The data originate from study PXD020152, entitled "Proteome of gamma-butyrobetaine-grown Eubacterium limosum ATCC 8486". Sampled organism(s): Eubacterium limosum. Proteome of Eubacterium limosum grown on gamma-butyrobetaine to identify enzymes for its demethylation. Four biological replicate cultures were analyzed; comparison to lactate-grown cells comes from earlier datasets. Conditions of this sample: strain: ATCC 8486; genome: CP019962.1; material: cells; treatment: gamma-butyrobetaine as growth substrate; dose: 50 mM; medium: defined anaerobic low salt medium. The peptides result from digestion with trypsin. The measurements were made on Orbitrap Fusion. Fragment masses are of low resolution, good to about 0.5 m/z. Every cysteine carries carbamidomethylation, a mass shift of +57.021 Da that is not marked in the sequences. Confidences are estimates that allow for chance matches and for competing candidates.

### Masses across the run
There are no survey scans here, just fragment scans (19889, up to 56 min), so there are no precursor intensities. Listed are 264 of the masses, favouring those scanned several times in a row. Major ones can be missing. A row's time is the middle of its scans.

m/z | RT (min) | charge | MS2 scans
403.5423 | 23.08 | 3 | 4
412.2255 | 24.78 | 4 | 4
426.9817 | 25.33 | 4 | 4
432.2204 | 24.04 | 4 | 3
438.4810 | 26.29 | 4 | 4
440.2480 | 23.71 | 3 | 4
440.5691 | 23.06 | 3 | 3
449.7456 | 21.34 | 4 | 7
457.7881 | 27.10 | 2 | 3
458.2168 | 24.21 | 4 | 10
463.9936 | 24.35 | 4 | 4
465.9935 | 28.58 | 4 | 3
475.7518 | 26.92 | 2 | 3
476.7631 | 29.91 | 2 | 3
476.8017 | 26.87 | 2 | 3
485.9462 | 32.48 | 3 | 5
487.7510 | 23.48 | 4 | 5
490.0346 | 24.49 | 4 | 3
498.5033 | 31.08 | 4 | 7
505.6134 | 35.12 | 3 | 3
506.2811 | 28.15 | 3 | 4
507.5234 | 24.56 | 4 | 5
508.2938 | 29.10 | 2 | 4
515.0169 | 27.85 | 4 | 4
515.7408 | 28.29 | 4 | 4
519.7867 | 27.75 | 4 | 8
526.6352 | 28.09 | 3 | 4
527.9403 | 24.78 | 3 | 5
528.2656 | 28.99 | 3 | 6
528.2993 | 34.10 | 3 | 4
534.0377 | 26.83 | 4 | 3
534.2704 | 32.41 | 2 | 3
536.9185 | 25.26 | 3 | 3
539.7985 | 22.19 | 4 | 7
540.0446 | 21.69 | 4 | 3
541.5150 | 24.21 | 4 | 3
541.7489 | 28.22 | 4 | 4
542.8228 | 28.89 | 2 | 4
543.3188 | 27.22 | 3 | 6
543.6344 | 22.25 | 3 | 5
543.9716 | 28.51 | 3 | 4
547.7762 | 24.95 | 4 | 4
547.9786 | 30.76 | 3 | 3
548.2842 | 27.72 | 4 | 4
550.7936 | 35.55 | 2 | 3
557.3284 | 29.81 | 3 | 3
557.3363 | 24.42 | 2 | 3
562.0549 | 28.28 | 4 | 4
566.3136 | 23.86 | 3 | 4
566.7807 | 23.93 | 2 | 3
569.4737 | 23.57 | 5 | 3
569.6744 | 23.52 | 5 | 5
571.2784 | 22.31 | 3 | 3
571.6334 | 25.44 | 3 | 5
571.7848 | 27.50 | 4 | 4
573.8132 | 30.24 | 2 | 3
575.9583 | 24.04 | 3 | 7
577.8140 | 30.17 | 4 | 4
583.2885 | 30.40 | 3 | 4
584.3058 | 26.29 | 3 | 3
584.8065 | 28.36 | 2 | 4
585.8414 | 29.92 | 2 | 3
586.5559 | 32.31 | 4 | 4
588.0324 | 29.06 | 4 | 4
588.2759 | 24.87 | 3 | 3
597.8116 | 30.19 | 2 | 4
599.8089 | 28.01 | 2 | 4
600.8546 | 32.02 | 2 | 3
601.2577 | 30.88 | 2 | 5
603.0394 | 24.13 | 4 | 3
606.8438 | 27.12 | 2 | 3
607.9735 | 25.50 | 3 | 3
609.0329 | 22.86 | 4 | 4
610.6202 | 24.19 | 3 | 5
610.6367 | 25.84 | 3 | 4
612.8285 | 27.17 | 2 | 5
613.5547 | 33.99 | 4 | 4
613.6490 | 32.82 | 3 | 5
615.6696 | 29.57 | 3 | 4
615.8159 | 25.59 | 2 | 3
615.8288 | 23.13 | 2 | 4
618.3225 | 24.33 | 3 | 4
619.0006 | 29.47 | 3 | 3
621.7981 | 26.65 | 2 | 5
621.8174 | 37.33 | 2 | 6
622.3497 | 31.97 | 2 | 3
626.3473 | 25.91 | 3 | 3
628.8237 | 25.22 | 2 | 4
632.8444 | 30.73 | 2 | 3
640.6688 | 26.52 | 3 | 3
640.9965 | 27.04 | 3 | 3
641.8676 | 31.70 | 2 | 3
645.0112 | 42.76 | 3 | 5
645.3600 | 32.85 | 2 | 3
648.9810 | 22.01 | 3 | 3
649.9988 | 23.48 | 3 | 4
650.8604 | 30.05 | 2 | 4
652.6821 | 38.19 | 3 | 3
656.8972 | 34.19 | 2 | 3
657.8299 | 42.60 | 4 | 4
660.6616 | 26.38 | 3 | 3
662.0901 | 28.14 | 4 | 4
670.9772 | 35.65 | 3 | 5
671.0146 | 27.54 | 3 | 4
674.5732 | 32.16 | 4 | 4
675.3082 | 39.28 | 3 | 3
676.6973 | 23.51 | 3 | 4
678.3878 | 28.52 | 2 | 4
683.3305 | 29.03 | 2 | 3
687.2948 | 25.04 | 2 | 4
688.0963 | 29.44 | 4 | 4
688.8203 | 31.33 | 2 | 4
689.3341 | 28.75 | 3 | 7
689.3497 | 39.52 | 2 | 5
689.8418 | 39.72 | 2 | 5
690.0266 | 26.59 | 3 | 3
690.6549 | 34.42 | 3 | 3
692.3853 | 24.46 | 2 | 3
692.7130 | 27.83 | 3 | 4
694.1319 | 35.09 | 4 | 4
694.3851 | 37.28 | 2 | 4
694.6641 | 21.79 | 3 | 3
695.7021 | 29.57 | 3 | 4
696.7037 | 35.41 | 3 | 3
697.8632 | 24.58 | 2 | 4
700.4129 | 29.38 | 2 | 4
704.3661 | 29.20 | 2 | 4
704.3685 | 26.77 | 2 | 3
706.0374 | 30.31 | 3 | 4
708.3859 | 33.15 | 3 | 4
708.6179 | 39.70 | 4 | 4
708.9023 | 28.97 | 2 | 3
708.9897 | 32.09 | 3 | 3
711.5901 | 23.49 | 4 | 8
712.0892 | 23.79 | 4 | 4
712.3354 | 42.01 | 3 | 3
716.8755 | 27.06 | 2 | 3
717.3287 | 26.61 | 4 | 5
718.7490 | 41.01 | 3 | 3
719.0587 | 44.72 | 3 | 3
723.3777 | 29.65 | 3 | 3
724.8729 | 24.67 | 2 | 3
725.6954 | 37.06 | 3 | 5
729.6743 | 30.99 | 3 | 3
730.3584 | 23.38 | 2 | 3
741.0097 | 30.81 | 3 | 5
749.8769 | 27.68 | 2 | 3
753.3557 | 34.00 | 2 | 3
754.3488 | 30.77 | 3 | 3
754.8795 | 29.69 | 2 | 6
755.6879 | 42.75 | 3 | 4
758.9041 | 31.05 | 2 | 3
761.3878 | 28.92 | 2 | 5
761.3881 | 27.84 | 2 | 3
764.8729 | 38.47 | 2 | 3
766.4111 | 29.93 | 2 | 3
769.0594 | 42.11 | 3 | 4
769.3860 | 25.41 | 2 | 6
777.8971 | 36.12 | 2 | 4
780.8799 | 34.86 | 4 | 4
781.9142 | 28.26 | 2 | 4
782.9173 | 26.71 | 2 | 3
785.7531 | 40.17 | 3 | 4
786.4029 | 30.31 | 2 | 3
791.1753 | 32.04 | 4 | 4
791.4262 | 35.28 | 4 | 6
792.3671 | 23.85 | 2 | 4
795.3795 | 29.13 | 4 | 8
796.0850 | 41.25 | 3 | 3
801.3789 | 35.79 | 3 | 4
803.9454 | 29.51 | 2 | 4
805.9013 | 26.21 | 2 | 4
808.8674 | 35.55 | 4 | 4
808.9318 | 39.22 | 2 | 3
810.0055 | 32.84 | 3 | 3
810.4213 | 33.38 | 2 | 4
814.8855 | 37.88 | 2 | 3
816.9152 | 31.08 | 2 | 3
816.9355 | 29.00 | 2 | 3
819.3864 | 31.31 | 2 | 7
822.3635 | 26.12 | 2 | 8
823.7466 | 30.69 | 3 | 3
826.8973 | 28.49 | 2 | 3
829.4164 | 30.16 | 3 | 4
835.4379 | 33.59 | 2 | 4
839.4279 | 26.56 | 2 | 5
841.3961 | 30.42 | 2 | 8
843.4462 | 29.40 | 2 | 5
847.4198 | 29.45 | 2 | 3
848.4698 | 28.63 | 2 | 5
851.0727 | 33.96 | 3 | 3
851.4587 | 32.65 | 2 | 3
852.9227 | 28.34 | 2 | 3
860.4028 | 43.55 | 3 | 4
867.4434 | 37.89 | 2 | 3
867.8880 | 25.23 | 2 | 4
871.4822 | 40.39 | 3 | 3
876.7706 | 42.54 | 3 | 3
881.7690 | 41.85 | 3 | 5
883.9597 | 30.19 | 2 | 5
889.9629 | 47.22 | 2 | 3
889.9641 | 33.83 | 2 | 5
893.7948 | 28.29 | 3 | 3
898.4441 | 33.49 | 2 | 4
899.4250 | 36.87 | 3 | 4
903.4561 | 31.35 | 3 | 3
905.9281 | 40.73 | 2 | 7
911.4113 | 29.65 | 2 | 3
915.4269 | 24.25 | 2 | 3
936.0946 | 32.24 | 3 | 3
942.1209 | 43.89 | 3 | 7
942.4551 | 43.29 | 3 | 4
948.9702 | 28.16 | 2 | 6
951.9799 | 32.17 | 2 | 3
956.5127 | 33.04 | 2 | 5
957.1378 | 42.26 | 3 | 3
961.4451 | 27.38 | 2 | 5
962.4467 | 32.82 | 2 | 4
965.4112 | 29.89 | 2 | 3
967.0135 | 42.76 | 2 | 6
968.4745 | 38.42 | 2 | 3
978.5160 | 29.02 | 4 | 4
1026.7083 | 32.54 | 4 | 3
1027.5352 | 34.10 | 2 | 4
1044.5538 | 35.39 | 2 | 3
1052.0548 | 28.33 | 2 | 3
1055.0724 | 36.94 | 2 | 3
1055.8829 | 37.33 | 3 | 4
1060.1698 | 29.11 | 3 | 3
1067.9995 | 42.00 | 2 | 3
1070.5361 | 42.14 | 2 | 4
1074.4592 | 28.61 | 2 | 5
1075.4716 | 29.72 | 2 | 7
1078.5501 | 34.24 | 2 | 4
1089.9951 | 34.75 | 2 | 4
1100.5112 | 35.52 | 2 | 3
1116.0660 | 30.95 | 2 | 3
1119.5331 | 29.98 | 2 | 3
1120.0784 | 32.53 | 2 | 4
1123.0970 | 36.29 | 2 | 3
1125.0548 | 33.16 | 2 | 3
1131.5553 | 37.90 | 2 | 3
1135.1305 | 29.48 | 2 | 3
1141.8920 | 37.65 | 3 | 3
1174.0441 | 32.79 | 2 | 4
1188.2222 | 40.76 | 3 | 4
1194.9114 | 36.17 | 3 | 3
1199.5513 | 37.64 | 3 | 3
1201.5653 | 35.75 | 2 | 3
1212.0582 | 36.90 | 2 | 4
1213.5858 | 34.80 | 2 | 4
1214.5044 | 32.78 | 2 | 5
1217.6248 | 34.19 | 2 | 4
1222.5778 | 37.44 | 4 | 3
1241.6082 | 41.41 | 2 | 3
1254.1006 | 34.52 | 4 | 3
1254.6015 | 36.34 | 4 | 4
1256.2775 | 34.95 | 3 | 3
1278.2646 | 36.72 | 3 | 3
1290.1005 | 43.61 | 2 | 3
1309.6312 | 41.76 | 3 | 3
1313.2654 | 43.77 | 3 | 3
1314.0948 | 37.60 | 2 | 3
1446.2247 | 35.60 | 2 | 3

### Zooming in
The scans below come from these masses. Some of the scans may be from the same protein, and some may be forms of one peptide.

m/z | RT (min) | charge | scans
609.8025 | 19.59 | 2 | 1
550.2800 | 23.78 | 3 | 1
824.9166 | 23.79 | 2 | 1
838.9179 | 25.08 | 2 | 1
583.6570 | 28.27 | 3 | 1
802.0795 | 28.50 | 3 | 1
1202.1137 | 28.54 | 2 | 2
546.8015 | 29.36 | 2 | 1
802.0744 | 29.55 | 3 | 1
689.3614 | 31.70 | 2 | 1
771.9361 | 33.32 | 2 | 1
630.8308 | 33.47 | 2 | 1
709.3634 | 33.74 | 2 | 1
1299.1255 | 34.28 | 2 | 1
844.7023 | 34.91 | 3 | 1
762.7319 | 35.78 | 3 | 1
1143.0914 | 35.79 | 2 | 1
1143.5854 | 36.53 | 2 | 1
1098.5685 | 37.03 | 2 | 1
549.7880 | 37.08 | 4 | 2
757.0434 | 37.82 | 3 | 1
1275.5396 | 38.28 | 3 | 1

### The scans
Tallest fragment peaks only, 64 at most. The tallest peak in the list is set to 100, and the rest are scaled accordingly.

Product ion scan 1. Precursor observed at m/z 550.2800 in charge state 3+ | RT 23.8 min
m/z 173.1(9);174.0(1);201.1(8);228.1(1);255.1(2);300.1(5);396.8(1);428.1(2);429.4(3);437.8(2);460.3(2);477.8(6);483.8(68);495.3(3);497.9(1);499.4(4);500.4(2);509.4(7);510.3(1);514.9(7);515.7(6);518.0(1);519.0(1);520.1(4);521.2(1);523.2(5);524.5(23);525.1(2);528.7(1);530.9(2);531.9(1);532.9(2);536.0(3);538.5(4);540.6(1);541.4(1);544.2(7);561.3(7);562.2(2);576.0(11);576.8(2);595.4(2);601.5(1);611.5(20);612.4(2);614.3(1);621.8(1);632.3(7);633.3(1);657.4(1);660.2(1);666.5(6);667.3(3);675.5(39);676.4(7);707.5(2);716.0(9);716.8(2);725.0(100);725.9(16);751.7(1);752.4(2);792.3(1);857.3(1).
Annotated peaks: y13^2 (725.0), y13^3 (483.8), y12^2 (675.5), y11^2 (611.5), y10^2 (576.0), y13-H2O^2 (716.0), a2 (173.1), b2 (201.1), y6 (632.3), y5 (561.3), b3 (300.1), b5 (499.4), b8^2 (429.4), y4 (460.3), y5 13C (562.2), y6 13C (633.3)
Sequences that fit:
  SIVQADKDCATALEK | 99%

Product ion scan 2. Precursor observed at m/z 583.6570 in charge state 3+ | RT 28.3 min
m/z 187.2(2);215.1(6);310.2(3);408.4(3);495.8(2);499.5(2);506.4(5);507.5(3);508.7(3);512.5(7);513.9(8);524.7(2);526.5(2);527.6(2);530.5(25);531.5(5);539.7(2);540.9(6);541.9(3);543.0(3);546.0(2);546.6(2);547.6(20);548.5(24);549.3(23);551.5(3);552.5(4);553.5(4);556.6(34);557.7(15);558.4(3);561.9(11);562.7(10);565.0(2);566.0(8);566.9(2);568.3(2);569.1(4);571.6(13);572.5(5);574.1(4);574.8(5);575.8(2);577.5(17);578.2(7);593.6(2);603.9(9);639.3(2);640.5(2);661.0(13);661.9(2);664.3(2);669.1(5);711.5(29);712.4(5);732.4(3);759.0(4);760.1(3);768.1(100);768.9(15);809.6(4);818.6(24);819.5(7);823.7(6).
Annotated peaks: y13^2 (768.1), y12^2 (711.5), y14^2 (818.6), y9^2 (547.6), y11^2 (661.0), b10^2 (561.9), y10^2 (603.9), b2 (215.1), y7^2 (408.4), b3-H2O (310.2), a2 (187.2)
Sequences that fit:
  ITLTNIYDSTQKPVR | 99%

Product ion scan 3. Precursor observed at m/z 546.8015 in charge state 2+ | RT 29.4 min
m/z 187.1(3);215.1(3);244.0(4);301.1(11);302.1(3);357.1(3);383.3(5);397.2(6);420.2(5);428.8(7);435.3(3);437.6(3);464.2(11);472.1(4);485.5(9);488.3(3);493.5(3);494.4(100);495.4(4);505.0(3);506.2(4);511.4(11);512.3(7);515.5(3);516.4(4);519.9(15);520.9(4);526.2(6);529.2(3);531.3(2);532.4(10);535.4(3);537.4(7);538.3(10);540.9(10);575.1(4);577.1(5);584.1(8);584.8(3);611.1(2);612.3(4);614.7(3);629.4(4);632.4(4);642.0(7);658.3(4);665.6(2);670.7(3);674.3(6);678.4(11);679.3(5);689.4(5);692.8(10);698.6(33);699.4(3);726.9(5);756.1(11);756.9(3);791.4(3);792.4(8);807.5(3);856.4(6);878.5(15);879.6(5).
Annotated peaks: y8 (878.5), y6 (678.4), y4 (464.2), y3 (301.1), b7 (792.4), b4-H2O (397.2), y8 13C (879.6), y6 13C (679.3), b6 (629.4), b2 (215.1), a5 (488.3), y7 (791.4)
Sequences that fit:
  DVSITLYPGK | 99%

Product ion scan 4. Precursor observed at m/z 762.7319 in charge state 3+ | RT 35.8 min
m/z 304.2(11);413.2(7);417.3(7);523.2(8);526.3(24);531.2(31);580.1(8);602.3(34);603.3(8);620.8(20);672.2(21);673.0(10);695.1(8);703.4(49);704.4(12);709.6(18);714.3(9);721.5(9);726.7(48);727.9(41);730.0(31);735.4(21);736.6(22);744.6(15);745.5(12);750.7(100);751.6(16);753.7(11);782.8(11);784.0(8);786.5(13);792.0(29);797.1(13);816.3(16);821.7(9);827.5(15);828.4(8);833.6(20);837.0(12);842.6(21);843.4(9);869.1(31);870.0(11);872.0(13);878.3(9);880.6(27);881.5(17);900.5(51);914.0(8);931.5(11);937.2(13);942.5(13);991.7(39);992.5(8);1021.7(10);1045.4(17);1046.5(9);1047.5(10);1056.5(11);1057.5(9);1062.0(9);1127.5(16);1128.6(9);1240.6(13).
Annotated peaks: y6 (703.4), b19^2 (991.7), y5 (602.3), y13^2 (730.0), b17-H2O^2 (869.1), y4 (531.2), b15^2 (792.0), y16^2 (880.6), b5 (526.3), b14^2 (735.4), b16^2 (842.6), b16-H2O^2 (833.6), b12^2 (620.8), y9 (1045.4), y7 (816.3), b11 (1127.5), b8 (827.5), y14^2 (786.5), y17^2 (937.2), b9 (942.5), b12 (1240.6), y6 13C (704.4), y15^2 (837.0), y8 (931.5), b20^2 (1056.5), y2 (304.2), b15-H2O^2 (782.8), b7 (714.3), y9 13C (1046.5), b11 13C (1128.6), y5 13C (603.3), y10^2 (580.1), y9^2 (523.2), b8 13C (828.4), b4 (413.2), y3 (417.3)
Sequences that fit:
  INGQISTLDGQINDLTANLER selected as M+1 | 99%

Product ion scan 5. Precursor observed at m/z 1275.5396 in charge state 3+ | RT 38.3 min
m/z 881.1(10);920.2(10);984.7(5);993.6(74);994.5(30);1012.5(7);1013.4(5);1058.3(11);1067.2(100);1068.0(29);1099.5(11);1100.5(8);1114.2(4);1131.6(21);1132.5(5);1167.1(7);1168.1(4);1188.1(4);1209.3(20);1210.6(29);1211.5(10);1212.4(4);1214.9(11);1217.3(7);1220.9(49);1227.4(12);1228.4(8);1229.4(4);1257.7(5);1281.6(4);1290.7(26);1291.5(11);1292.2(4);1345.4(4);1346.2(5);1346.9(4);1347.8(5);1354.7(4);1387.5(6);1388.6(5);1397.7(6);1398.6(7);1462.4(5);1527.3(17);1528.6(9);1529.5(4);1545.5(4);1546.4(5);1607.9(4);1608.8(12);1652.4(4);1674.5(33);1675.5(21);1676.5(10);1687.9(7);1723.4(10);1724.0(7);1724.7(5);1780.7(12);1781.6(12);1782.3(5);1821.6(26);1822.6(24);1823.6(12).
Annotated peaks: none
Sequences that fit: unknown

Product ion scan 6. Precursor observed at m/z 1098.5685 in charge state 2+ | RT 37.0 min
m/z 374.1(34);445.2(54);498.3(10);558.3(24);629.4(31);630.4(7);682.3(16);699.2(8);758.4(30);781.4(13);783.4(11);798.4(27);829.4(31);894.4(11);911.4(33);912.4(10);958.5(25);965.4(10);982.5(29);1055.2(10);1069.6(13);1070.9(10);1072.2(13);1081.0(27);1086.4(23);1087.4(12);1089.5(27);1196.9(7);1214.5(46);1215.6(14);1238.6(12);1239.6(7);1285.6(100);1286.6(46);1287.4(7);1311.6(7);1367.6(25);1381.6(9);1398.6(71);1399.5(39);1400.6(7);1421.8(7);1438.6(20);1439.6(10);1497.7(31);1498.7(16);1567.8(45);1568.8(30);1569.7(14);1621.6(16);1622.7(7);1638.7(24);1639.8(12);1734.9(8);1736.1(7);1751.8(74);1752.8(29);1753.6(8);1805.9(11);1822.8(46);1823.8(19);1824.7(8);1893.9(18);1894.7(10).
Annotated peaks: y12 (1285.6), b17 (1751.8), y13 (1398.6), y4 (445.2), y12 13C (1286.6), y11 (1214.5), b18 (1822.8), b15 (1567.8), y13 13C (1399.5), y3 (374.1), b9 (911.4), y6 (629.4), y8 (829.4), y14 (1497.7), y7 (758.4), y15 (1568.8), b17 13C (1752.8), b10 (982.5), b8 (798.4), precursor-H2O^2 (1089.5), y9 (958.5), b13 (1367.6), b16 (1638.7), y5 (558.3), y10 (1086.4), b14 (1438.6), b18 13C (1823.8), b19 (1893.9), b7-NH3 (682.3), b16-NH3 (1621.6), y14 13C (1498.7), y11 13C (1215.6), y15 13C (1569.7), b8-NH3 (781.4), b16 13C (1639.8), b12 (1238.6), y10 13C (1087.4), b18-NH3 (1805.9), b9-NH3 (894.4), b14 13C (1439.6), b10-NH3 (965.4), b5-NH3 (498.3), b19 13C (1894.7), b9 13C (912.4), y13-NH3 (1381.6), b7 (699.2), b14-NH3 (1421.8), y6 13C (630.4), b12 13C (1239.6), b16-NH3 13C (1622.7)
Sequences that fit:
  QADAELAVIAQQEAEALAAQR | 99%

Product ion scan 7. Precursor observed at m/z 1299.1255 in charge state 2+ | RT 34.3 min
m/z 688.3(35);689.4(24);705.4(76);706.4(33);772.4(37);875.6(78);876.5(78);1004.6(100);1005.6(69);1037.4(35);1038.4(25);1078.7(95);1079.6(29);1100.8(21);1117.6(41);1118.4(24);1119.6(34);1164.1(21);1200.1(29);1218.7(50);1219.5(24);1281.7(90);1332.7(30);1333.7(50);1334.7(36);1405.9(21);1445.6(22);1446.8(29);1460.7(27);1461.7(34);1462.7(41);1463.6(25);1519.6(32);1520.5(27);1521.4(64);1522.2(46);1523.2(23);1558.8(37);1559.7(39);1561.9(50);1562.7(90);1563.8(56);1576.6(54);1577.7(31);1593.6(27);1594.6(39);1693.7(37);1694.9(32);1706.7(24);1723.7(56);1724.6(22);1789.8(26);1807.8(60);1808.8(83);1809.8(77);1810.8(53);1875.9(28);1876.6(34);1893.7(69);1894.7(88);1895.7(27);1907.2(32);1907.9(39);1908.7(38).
Annotated peaks: y9 (1004.6), y16 13C (1808.8), y8 (875.6), y6 (705.4), y9 13C (1005.6), y16 (1807.8), y14 (1561.9), y11 (1218.7), b13-H2O (1462.7), y10 (1117.6), b7-H2O (772.4), y6 13C (706.4), y17 (1907.2), y12 (1332.7), b17-NH3 (1875.9), y13 (1460.7), y11 13C (1219.5), y10 13C (1118.4)
Sequences that fit:
  EAAQYQVDMTQNTIEGIQTEISK | 90%

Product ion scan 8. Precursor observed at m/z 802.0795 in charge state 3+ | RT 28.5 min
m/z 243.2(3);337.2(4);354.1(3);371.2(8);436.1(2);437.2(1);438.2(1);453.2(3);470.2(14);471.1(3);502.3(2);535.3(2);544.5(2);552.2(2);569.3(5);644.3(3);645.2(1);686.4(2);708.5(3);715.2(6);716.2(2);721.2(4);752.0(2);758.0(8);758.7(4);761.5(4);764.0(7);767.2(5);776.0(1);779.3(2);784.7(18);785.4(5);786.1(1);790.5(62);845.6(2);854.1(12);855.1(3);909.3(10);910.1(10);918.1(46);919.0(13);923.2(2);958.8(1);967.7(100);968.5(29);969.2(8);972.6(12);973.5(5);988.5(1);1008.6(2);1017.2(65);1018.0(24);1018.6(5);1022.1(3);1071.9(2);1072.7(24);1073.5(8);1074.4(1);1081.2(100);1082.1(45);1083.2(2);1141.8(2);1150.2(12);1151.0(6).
Annotated peaks: y18^2 (1081.2), y16^2 (967.7), y17^2 (1017.2), y15^2 (918.1), b18^2 (1072.7), b4 (470.2), y14^2 (854.1), y15-H2O^2 or y15-NH3^2 (909.3), b3 (371.2), y19^3 (764.0), b5 (569.3), y18^3 (721.2), b4-NH3 (453.2), b3-NH3 (354.1), y11^2 (644.3), b4 13C (471.1), b5-NH3 (552.2)
Sequences that fit:
  NQQVVQQYQAEVDKQDEILK selected as M+1 | 99%

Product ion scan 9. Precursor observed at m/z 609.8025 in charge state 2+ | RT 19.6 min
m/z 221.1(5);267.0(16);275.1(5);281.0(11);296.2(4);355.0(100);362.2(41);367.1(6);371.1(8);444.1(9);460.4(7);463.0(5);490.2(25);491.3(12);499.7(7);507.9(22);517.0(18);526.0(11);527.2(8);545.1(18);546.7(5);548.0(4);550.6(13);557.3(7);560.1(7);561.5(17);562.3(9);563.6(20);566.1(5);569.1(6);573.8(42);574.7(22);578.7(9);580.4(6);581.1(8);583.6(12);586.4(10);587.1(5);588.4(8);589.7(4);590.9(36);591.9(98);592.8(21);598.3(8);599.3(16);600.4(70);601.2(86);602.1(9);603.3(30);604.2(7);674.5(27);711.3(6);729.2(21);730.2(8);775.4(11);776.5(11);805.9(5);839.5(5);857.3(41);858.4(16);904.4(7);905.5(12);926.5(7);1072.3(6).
Annotated peaks: precursor-H2O^2 (601.2), b8 (857.3), y3 (362.2), y5 (603.3), y6 (674.5), y4 (490.2), b7 (729.2), y9^2 (517.0), b5 (545.1), b8 13C (858.4), b6-NH3 (599.3), y7 (775.4), b4 (444.1), b7 13C (730.2), b6-H2O (598.3), y8 (904.4), y5 13C (604.2), b9-H2O (926.5), b10 (1072.3), b7-H2O (711.3), y2 (275.1), b8-H2O (839.5)
Sequences that fit:
  ADQETALQSQK | 99%

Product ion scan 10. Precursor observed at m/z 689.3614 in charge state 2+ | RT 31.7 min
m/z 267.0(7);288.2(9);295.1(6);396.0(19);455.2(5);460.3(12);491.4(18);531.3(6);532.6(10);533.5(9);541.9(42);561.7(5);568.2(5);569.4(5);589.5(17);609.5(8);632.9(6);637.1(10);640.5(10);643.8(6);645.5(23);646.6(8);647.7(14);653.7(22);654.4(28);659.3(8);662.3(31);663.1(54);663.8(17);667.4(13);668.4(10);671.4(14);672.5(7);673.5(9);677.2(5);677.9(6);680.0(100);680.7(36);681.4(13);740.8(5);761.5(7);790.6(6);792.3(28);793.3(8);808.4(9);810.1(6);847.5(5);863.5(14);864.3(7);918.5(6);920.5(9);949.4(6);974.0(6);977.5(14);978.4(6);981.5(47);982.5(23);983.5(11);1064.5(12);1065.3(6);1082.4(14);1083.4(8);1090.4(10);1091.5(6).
Annotated peaks: precursor-H2O^2 (680.0), y7 (792.3), y6 (645.5), y11^2 (589.5), y8 (863.5), y9 (977.5), y4 (460.3), y10 (1064.5), b11 (1090.4), y2 (288.2), y7 13C (793.3), y6 13C (646.6), y8 13C (864.3), y10 13C (1065.3), y5 (531.3), y9 13C (978.4), y12^2 (632.9), b9 (918.5), b11 13C (1091.5), b8 (847.5), b6-NH3 (569.4)
Sequences that fit:
  LSLSNAFNAGDLR | 99%

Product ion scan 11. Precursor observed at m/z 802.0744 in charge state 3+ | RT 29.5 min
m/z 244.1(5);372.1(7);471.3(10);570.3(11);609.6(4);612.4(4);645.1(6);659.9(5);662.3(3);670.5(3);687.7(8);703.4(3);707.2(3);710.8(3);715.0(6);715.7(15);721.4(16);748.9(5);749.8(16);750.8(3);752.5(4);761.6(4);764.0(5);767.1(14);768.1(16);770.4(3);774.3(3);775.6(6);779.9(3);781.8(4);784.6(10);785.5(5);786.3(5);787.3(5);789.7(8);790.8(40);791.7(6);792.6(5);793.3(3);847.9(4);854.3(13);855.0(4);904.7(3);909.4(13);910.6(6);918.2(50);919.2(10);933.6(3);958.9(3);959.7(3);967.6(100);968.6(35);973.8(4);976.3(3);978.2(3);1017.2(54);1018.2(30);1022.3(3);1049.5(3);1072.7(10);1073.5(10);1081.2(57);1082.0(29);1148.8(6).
Annotated peaks: y16^2 (967.6), y18^2 (1081.2), y17^2 (1017.2), y15^2 (918.2), y18^3 (721.4), y14^2 (854.3), y15-H2O^2 or y15-NH3^2 (909.4), b5 (570.3), b4 (471.3), y13^2 (789.7), b3 (372.1), b2 (244.1)
Sequences that fit:
  N[+0.9840]QQVVQQYQAEVDKQDEILK | 65%
  NQ[+0.9840]QVVQQYQAEVDKQDEILK | 20%

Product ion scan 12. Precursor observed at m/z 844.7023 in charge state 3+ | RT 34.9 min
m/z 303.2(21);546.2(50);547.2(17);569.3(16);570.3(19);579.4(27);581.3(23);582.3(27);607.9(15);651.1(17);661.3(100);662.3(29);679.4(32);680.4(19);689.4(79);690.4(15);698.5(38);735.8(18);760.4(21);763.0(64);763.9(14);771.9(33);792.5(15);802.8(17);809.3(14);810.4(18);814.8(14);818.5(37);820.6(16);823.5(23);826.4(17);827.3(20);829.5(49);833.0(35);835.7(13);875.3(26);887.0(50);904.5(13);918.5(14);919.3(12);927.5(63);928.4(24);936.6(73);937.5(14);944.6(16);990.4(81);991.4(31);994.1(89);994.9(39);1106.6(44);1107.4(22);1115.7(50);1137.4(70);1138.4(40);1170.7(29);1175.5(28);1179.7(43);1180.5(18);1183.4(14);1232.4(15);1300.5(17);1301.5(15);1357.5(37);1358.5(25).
Annotated peaks: y5 (661.3), b19^2 (994.1), y8 (990.4), b14-H2O^2 (689.4), b18^2 (936.6), y9 (1137.4), b15-H2O^2 (763.0), b18-H2O^2 (927.5), y4 (546.2), b17^2 (887.0), b21^2 (1115.7), b16^2 (829.5), b21-H2O^2 (1106.6), b22^2 (1179.7), y9 13C (1138.4), b14^2 (698.5), y11 (1357.5), b15^2 (771.9), y11^2 (679.4), y8 13C (991.4), b22-H2O^2 (1170.7), y5 13C (662.3), b12 (1175.5), b12-H2O^2 (579.4), y7 (875.3), y11 13C (1358.5), y6 (760.4), y2 (303.2), y12^2 (735.8), y10 (1300.5), y4 13C (547.2), y9^2 (569.3), y10 13C (1301.5), b13-H2O^2 (607.9), b13 (1232.4), y14^2 (814.8), b9 (904.5)
Sequences that fit:
  GHGMTGTFDGTLGYFDDVDGWQR | 99%

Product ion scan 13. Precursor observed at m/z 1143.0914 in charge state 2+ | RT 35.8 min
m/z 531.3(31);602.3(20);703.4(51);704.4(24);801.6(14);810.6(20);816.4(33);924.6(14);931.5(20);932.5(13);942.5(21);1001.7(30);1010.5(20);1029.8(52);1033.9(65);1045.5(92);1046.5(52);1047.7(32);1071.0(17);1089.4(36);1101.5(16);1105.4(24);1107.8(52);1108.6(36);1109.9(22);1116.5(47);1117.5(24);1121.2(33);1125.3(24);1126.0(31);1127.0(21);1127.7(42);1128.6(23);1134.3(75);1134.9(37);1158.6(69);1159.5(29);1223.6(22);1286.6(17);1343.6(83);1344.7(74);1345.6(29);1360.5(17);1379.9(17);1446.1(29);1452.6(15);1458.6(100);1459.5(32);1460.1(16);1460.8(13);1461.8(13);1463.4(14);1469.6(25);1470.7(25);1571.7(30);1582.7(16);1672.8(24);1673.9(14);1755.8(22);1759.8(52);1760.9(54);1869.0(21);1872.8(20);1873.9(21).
Annotated peaks: y13 (1458.6), y9 (1045.5), y12 (1343.6), precursor-H2O^2 (1134.3), y12 13C (1344.7), y10 (1158.6), y16 13C (1760.9), y9 13C (1046.5), y16 (1759.8), y19^2 (1029.8), y6 (703.4), y7 (816.4), y13 13C (1459.5), y4 (531.3), y14 (1571.7), y10 13C (1159.5), b14 13C (1470.7), b14 (1469.6), y6 13C (704.4), y15 (1672.8), b12-NH3 (1223.6), b18 (1869.0), b9 (942.5), y5 (602.3), y8 (931.5), y11 (1286.6), b15 (1582.7), b14-NH3 (1452.6), y15 13C (1673.9), b9-H2O (924.6), y8 13C (932.5)
Sequences that fit:
  INGQISTLDGQINDLTANLER | 99%

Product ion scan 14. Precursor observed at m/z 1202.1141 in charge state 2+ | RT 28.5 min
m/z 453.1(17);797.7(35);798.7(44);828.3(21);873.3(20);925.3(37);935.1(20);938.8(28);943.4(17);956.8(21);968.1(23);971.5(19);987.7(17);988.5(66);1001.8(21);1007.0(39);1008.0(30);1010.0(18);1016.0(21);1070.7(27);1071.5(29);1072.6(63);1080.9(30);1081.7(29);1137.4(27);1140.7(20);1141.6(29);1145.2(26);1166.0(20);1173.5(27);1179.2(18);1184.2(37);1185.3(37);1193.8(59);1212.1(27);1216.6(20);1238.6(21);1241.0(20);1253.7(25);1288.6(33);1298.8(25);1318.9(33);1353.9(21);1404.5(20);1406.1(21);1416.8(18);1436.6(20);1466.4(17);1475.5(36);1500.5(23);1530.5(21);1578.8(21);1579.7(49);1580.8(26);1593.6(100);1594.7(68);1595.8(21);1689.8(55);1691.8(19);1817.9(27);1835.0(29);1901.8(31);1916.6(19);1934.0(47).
Annotated peaks: y8 or b8 (988.5), y14-NH3 (1689.8), y16 (1934.0), b16 (1901.8), y15 (1835.0), y15-NH3 (1817.9), y19^2 (1145.2), b17^2 (1016.0), y13 (1578.8), y10 (1216.6), b8-NH3 or y8-NH3 (971.5), b4-NH3 (453.1)
Sequences that fit:
  NQQVVQQYQAEVDKQDEILK | 99%

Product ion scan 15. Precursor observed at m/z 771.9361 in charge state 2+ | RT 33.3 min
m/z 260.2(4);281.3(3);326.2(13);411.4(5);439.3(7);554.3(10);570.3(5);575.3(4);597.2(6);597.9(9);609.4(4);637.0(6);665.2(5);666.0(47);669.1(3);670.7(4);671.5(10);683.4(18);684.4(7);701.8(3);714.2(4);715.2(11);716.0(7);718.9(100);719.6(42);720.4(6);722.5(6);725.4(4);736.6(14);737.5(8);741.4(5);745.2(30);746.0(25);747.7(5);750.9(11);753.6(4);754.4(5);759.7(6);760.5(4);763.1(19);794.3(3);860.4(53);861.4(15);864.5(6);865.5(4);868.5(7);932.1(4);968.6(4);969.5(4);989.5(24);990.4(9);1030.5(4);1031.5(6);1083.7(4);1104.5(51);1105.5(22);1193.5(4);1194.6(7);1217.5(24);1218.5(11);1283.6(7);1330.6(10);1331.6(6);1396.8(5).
Annotated peaks: y8 (860.4), y10 (1104.5), y12^2 (666.0), y9 (989.5), y11 (1217.5), y10 13C (1105.5), precursor-H2O^2 (763.1), b6 (683.4), y8 13C (861.4), b3 (326.2), y11 13C (1218.5), b5 (554.3), y12 (1330.6), y9 13C (990.4), b4 (439.3), b12 (1283.6), b6 13C (684.4), y13^2 (722.5), b8-NH3 (864.5), y12 13C (1331.6), a4 (411.4), b13 (1396.8), y5 (575.3), b8-NH3 13C (865.5), y11^2 (609.4), b9 (968.6), y2 (260.2)
Sequences that fit:
  VLLLDEPTSSLDLK | 99%

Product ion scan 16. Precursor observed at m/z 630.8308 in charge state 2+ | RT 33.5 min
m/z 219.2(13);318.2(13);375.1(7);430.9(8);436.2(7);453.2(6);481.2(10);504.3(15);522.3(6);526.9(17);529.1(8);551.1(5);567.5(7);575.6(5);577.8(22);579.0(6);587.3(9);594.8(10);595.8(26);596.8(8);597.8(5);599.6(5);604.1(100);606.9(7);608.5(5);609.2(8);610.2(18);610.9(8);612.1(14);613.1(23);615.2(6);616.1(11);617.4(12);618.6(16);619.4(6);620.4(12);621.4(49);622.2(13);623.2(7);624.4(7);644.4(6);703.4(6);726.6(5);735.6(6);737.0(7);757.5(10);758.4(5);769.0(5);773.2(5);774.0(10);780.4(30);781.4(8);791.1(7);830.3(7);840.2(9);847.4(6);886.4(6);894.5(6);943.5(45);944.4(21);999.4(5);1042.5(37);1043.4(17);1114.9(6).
Annotated peaks: precursor-H2O^2 (621.4), y7 (943.5), y8 (1042.5), y6 (780.4), y7 13C (944.4), y8 13C (1043.4), y4 (504.3), b3 (318.2), b2 (219.2), y5 (617.4), b6 (757.5), b4 (481.2), y6 13C (781.4), y3 (375.1), b7 (886.4), a4 (453.2), b5 (644.4), b8 (999.4), b6 13C (758.4)
Sequences that fit:
  FAVYYLELDK | 99%

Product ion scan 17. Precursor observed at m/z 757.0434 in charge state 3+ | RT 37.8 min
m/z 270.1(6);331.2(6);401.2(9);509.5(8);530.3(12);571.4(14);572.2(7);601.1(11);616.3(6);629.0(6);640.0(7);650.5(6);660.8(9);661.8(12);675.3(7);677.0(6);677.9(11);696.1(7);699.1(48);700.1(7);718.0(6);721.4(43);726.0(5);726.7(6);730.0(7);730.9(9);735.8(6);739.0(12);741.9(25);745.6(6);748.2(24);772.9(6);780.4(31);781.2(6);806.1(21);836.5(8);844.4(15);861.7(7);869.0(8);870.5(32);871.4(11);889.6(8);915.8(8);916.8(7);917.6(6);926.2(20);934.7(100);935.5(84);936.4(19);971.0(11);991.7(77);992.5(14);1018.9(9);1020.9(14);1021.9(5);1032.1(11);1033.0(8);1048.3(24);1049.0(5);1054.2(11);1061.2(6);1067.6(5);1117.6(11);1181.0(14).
Annotated peaks: y16^2 (934.7), y17^2 (991.7), y18^3 (699.1), y15^2 (870.5), y13^2 (741.9), y18^2 or b19^2 (1048.3), y14^2 (806.1), y10^2 (571.4), b5 (530.3), b4 (401.2), b3-H2O (270.1)
Sequences that fit:
  SSLIEEQEIVNEMAHALAER | 90%

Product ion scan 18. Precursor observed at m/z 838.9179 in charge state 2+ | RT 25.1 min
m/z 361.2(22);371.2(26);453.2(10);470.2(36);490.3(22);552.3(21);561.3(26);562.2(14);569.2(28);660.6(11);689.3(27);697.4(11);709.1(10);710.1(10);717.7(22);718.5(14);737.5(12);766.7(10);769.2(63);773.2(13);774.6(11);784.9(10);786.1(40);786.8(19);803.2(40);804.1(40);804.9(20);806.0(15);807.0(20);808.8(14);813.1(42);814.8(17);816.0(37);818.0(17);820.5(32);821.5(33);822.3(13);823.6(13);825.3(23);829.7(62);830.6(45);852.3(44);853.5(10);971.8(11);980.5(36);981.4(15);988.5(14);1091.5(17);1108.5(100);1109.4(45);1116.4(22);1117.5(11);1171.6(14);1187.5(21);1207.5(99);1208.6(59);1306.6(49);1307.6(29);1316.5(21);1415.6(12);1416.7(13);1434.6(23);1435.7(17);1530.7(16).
Compared with scan 14, this peptide measures about 726.39 Da lighter. Moved by the same mass: scan 14's y10 to 490.3 (y4 here), y13 to 852.3 (y7 here), y15 to 1108.5 (y9 here), y16 to 1207.5 (y10 here).
Annotated peaks: y9 (1108.5), y10 (1207.5), precursor-H2O^2 (829.7), y10 13C (1208.6), y11 (1306.6), y9 13C (1109.4), y7 (852.3), y8 (980.5), b4 (470.2), y11 13C (1307.6), b5 (569.2), y6 (689.3), y5 (561.3), b3 (371.2), b7 (825.3), y12 (1434.6), b9 (1116.4), y4 (490.3), y3 (361.2), b11 (1316.5), b10 (1187.5), b5-NH3 (552.3), y9-NH3 (1091.5), y12 13C (1435.7), b13 (1530.7), y8 13C (981.4), b8 (988.5), y12-H2O (1416.7), b12 (1415.6), b9 13C (1117.5), b6 (697.4), b4-NH3 (453.2), y7 13C (853.5)
Sequences that fit:
  NQQVVQQYQAEVDK | 99%

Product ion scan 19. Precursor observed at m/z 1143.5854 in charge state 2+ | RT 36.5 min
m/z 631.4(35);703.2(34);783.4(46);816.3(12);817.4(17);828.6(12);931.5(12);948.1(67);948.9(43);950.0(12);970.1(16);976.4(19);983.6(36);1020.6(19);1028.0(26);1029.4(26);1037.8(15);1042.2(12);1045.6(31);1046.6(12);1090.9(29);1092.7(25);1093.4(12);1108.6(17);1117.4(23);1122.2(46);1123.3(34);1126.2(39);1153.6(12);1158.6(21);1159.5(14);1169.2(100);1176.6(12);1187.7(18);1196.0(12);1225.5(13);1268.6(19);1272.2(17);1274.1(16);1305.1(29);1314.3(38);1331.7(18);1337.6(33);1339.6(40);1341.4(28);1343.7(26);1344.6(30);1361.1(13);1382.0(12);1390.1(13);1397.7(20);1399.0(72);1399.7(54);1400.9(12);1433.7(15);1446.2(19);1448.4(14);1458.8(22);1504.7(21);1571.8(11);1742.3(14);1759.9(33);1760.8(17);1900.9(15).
Against scan 13, this peptide measures about 0.99 Da heavier. Recurring here: that scan's y7, y8, y9, y10, y12, y13, y14 and y16.
Annotated peaks: y6 (703.2), y16 (1759.9), b13-H2O (1337.6), y9 (1045.6), y12 (1343.7), y13 (1458.8), y10 (1158.6), y11-H2O (1268.6), y16 13C (1760.8), y10 13C (1159.5), y8 (931.5), b8 (828.6), y9 13C (1046.6), y7 (816.3), y14 (1571.8)
Sequences that fit:
  IN[+0.9840]GQISTLDGQINDLTANLER | 90%

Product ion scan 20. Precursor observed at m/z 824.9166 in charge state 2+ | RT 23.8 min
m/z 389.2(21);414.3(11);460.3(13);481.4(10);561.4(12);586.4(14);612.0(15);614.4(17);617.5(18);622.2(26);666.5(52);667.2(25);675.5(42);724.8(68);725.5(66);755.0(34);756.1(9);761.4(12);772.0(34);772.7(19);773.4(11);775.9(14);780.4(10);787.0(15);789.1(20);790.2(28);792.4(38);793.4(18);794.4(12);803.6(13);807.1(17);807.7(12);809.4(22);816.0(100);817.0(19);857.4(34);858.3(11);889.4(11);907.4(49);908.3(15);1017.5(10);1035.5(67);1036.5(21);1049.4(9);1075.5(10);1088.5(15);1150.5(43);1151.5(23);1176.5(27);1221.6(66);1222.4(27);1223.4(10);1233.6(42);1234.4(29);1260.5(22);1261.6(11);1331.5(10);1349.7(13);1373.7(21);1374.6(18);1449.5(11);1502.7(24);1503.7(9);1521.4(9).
Same neutral mass as scan 1, at another charge and at about the same time. Recurring here: scan 1's y4, y5, y12^2 and y13^2.
Annotated peaks: precursor-H2O^2 (816.0), y13^2 (724.8), y9 (1035.5), y11 (1221.6), y12-H2O^2 (666.5), y8 (907.4), y10 (1150.5), y12^2 (675.5), y7 (792.4), b8 (857.4), y11 13C (1222.4), b14 (1502.7), y10 13C (1151.5), b12 (1260.5), y9 13C (1036.5), b13 (1373.7), y3 (389.2), y7 13C (793.4), b13 13C (1374.6), b6 or y6-H2O (614.4), b10 (1088.5), y8 13C (908.3), y12 (1349.7), y4 (460.3), y5 (561.4), y8-H2O (889.4), b12 13C (1261.6), b8 13C (858.3), b9 (1017.5), b14 13C (1503.7)
Sequences that fit:
  SIVQADKDCATALEK | 99%

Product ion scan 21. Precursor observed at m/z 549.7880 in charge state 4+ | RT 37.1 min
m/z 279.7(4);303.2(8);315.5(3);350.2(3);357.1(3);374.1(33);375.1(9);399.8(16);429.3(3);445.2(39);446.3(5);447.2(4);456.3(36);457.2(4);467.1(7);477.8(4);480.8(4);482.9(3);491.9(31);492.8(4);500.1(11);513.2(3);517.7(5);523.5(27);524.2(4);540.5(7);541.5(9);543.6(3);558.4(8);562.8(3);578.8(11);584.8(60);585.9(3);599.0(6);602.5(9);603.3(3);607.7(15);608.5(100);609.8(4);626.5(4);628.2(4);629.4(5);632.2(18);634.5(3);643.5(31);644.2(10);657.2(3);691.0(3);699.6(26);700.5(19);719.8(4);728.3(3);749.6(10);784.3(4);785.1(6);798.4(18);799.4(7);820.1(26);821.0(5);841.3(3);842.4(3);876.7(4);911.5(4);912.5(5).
The same neutral mass as scan 6, in a different charge state and at about the same time. Shared peaks include that scan's b8, b9, y3, y4, y5 and y6.
Annotated peaks: y4 (445.2), b9^2 (456.3), y3 (374.1), b10^2 (491.9), y12^2 (643.5), b16^2 (820.1), b8 (798.4), b8^2 (399.8), y11^2 (607.7), y14^2 (749.6), y3 13C (375.1), y5 (558.4), y2 (303.2), b8 13C (799.4), y6 (629.4), y4 13C (446.3), b9 (911.5), b6 (628.2)
Sequences that fit:
  QADAELAVIAQQEAEALAAQR | 99%

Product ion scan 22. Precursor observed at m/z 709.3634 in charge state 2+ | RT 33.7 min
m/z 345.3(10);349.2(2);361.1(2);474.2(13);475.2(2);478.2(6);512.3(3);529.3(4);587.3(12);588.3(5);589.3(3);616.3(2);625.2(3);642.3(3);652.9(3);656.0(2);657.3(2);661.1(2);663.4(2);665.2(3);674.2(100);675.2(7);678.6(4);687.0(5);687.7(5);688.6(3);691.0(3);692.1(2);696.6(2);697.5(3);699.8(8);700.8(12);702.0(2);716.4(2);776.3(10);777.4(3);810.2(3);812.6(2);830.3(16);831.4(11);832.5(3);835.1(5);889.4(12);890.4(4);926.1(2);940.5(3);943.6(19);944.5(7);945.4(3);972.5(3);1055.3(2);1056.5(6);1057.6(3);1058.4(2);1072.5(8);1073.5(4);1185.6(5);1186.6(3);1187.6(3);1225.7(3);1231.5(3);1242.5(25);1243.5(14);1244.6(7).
Annotated peaks: y8 (889.4), y7 (776.3), y4 (478.2), y8 13C (890.4), b5 (529.3), b6 (642.3), y7 13C (777.4), b5-NH3 (512.3), y11 (1231.5), b9 (940.5), y3 (349.2)
Sequences that fit:
  SVDNLINAIEDSK | 85%
  ACEIINELEGIR selected as M+1 | 5%

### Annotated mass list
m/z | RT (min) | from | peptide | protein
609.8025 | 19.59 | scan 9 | ADQETALQSQK | Uncharacterized protein (A0AAC9QVZ1)
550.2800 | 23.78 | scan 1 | SIVQADKDCATALEK | Uncharacterized protein (A0AAC9QVZ1)
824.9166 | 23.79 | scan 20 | SIVQADKDCATALEK | Uncharacterized protein (A0AAC9QVZ1)
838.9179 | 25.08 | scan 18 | NQQVVQQYQAEVDK | Uncharacterized protein (A0AAC9QVZ1)
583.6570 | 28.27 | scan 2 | ITLTNIYDSTQKPVR | Stage 0 sporulation protein A homolog (A0AAC9QVS7)
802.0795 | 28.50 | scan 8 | NQQVVQQYQAEVDKQDEILK selected as M+1 | Uncharacterized protein (A0AAC9QVZ1)
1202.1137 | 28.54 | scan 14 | NQQVVQQYQAEVDKQDEILK | Uncharacterized protein (A0AAC9QVZ1)
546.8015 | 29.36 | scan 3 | DVSITLYPGK | Alpha/beta hydrolase (A0AAC9W340)
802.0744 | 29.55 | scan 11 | N[+0.9840]QQVVQQYQAEVDKQDEILK (site uncertain) | Uncharacterized protein (A0AAC9QVZ1)
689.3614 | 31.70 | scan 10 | LSLSNAFNAGDLR | ligA
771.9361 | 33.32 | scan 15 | VLLLDEPTSSLDLK | ABC transporter ATP-binding protein (A0ABT5UNB8)
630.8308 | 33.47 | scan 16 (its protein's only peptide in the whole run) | FAVYYLELDK | XRE family transcriptional regulator (A0ABT5UJT7) (rests on one peptide)
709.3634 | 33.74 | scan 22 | SVDNLINAIEDSK | ligA
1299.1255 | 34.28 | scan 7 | EAAQYQVDMTQNTIEGIQTEISK | Uncharacterized protein (A0AAC9QVZ1)
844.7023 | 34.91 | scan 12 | GHGMTGTFDGTLGYFDDVDGWQR | Alpha/beta hydrolase (A0AAC9W340)
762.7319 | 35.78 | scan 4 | INGQISTLDGQINDLTANLER selected as M+1 | Uncharacterized protein (A0AAC9QVZ1)
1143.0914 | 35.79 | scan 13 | INGQISTLDGQINDLTANLER | Uncharacterized protein (A0AAC9QVZ1)
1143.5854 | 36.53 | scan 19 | IN[+0.9840]GQISTLDGQINDLTANLER | Uncharacterized protein (A0AAC9QVZ1)
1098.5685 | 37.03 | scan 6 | QADAELAVIAQQEAEALAAQR | Uncharacterized protein (A0AAC9QVZ1)
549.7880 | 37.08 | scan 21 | QADAELAVIAQQEAEALAAQR | Uncharacterized protein (A0AAC9QVZ1)
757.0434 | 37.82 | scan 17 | SSLIEEQEIVNEMAHALAER | Stage 0 sporulation protein A homolog (A0AAC9QVS7)
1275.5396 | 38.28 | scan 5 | unlabelled | -

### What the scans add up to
- Scans 1, 4, 6, 7, 8, 9, 11, 13, 14, 18, 19, 20 and 21: 7 peptides of Uncharacterized protein (B2M23_14150, A0AAC9QVZ1). These scans cover residues 42-64, 72-92, 148-162, 186-196 and 209-249 of its 417 residues.
- Scans 2 and 17: 2 peptides of Stage 0 sporulation protein A homolog (B2M23_15990, A0AAC9QVS7). These scans cover residues 291-310 and 800-814 of its 1516 residues.
- Scans 3 and 12: 2 peptides of Alpha/beta hydrolase (B2M23_08900, A0AAC9W340). These scans cover residues 66-88 and 275-284 of its 309 residues.
- Scans 10 and 22: 2 peptides of DNA ligase (ligA, A0ABT5UTA0). These scans cover residues 84-96 and 490-502 of its 666 residues.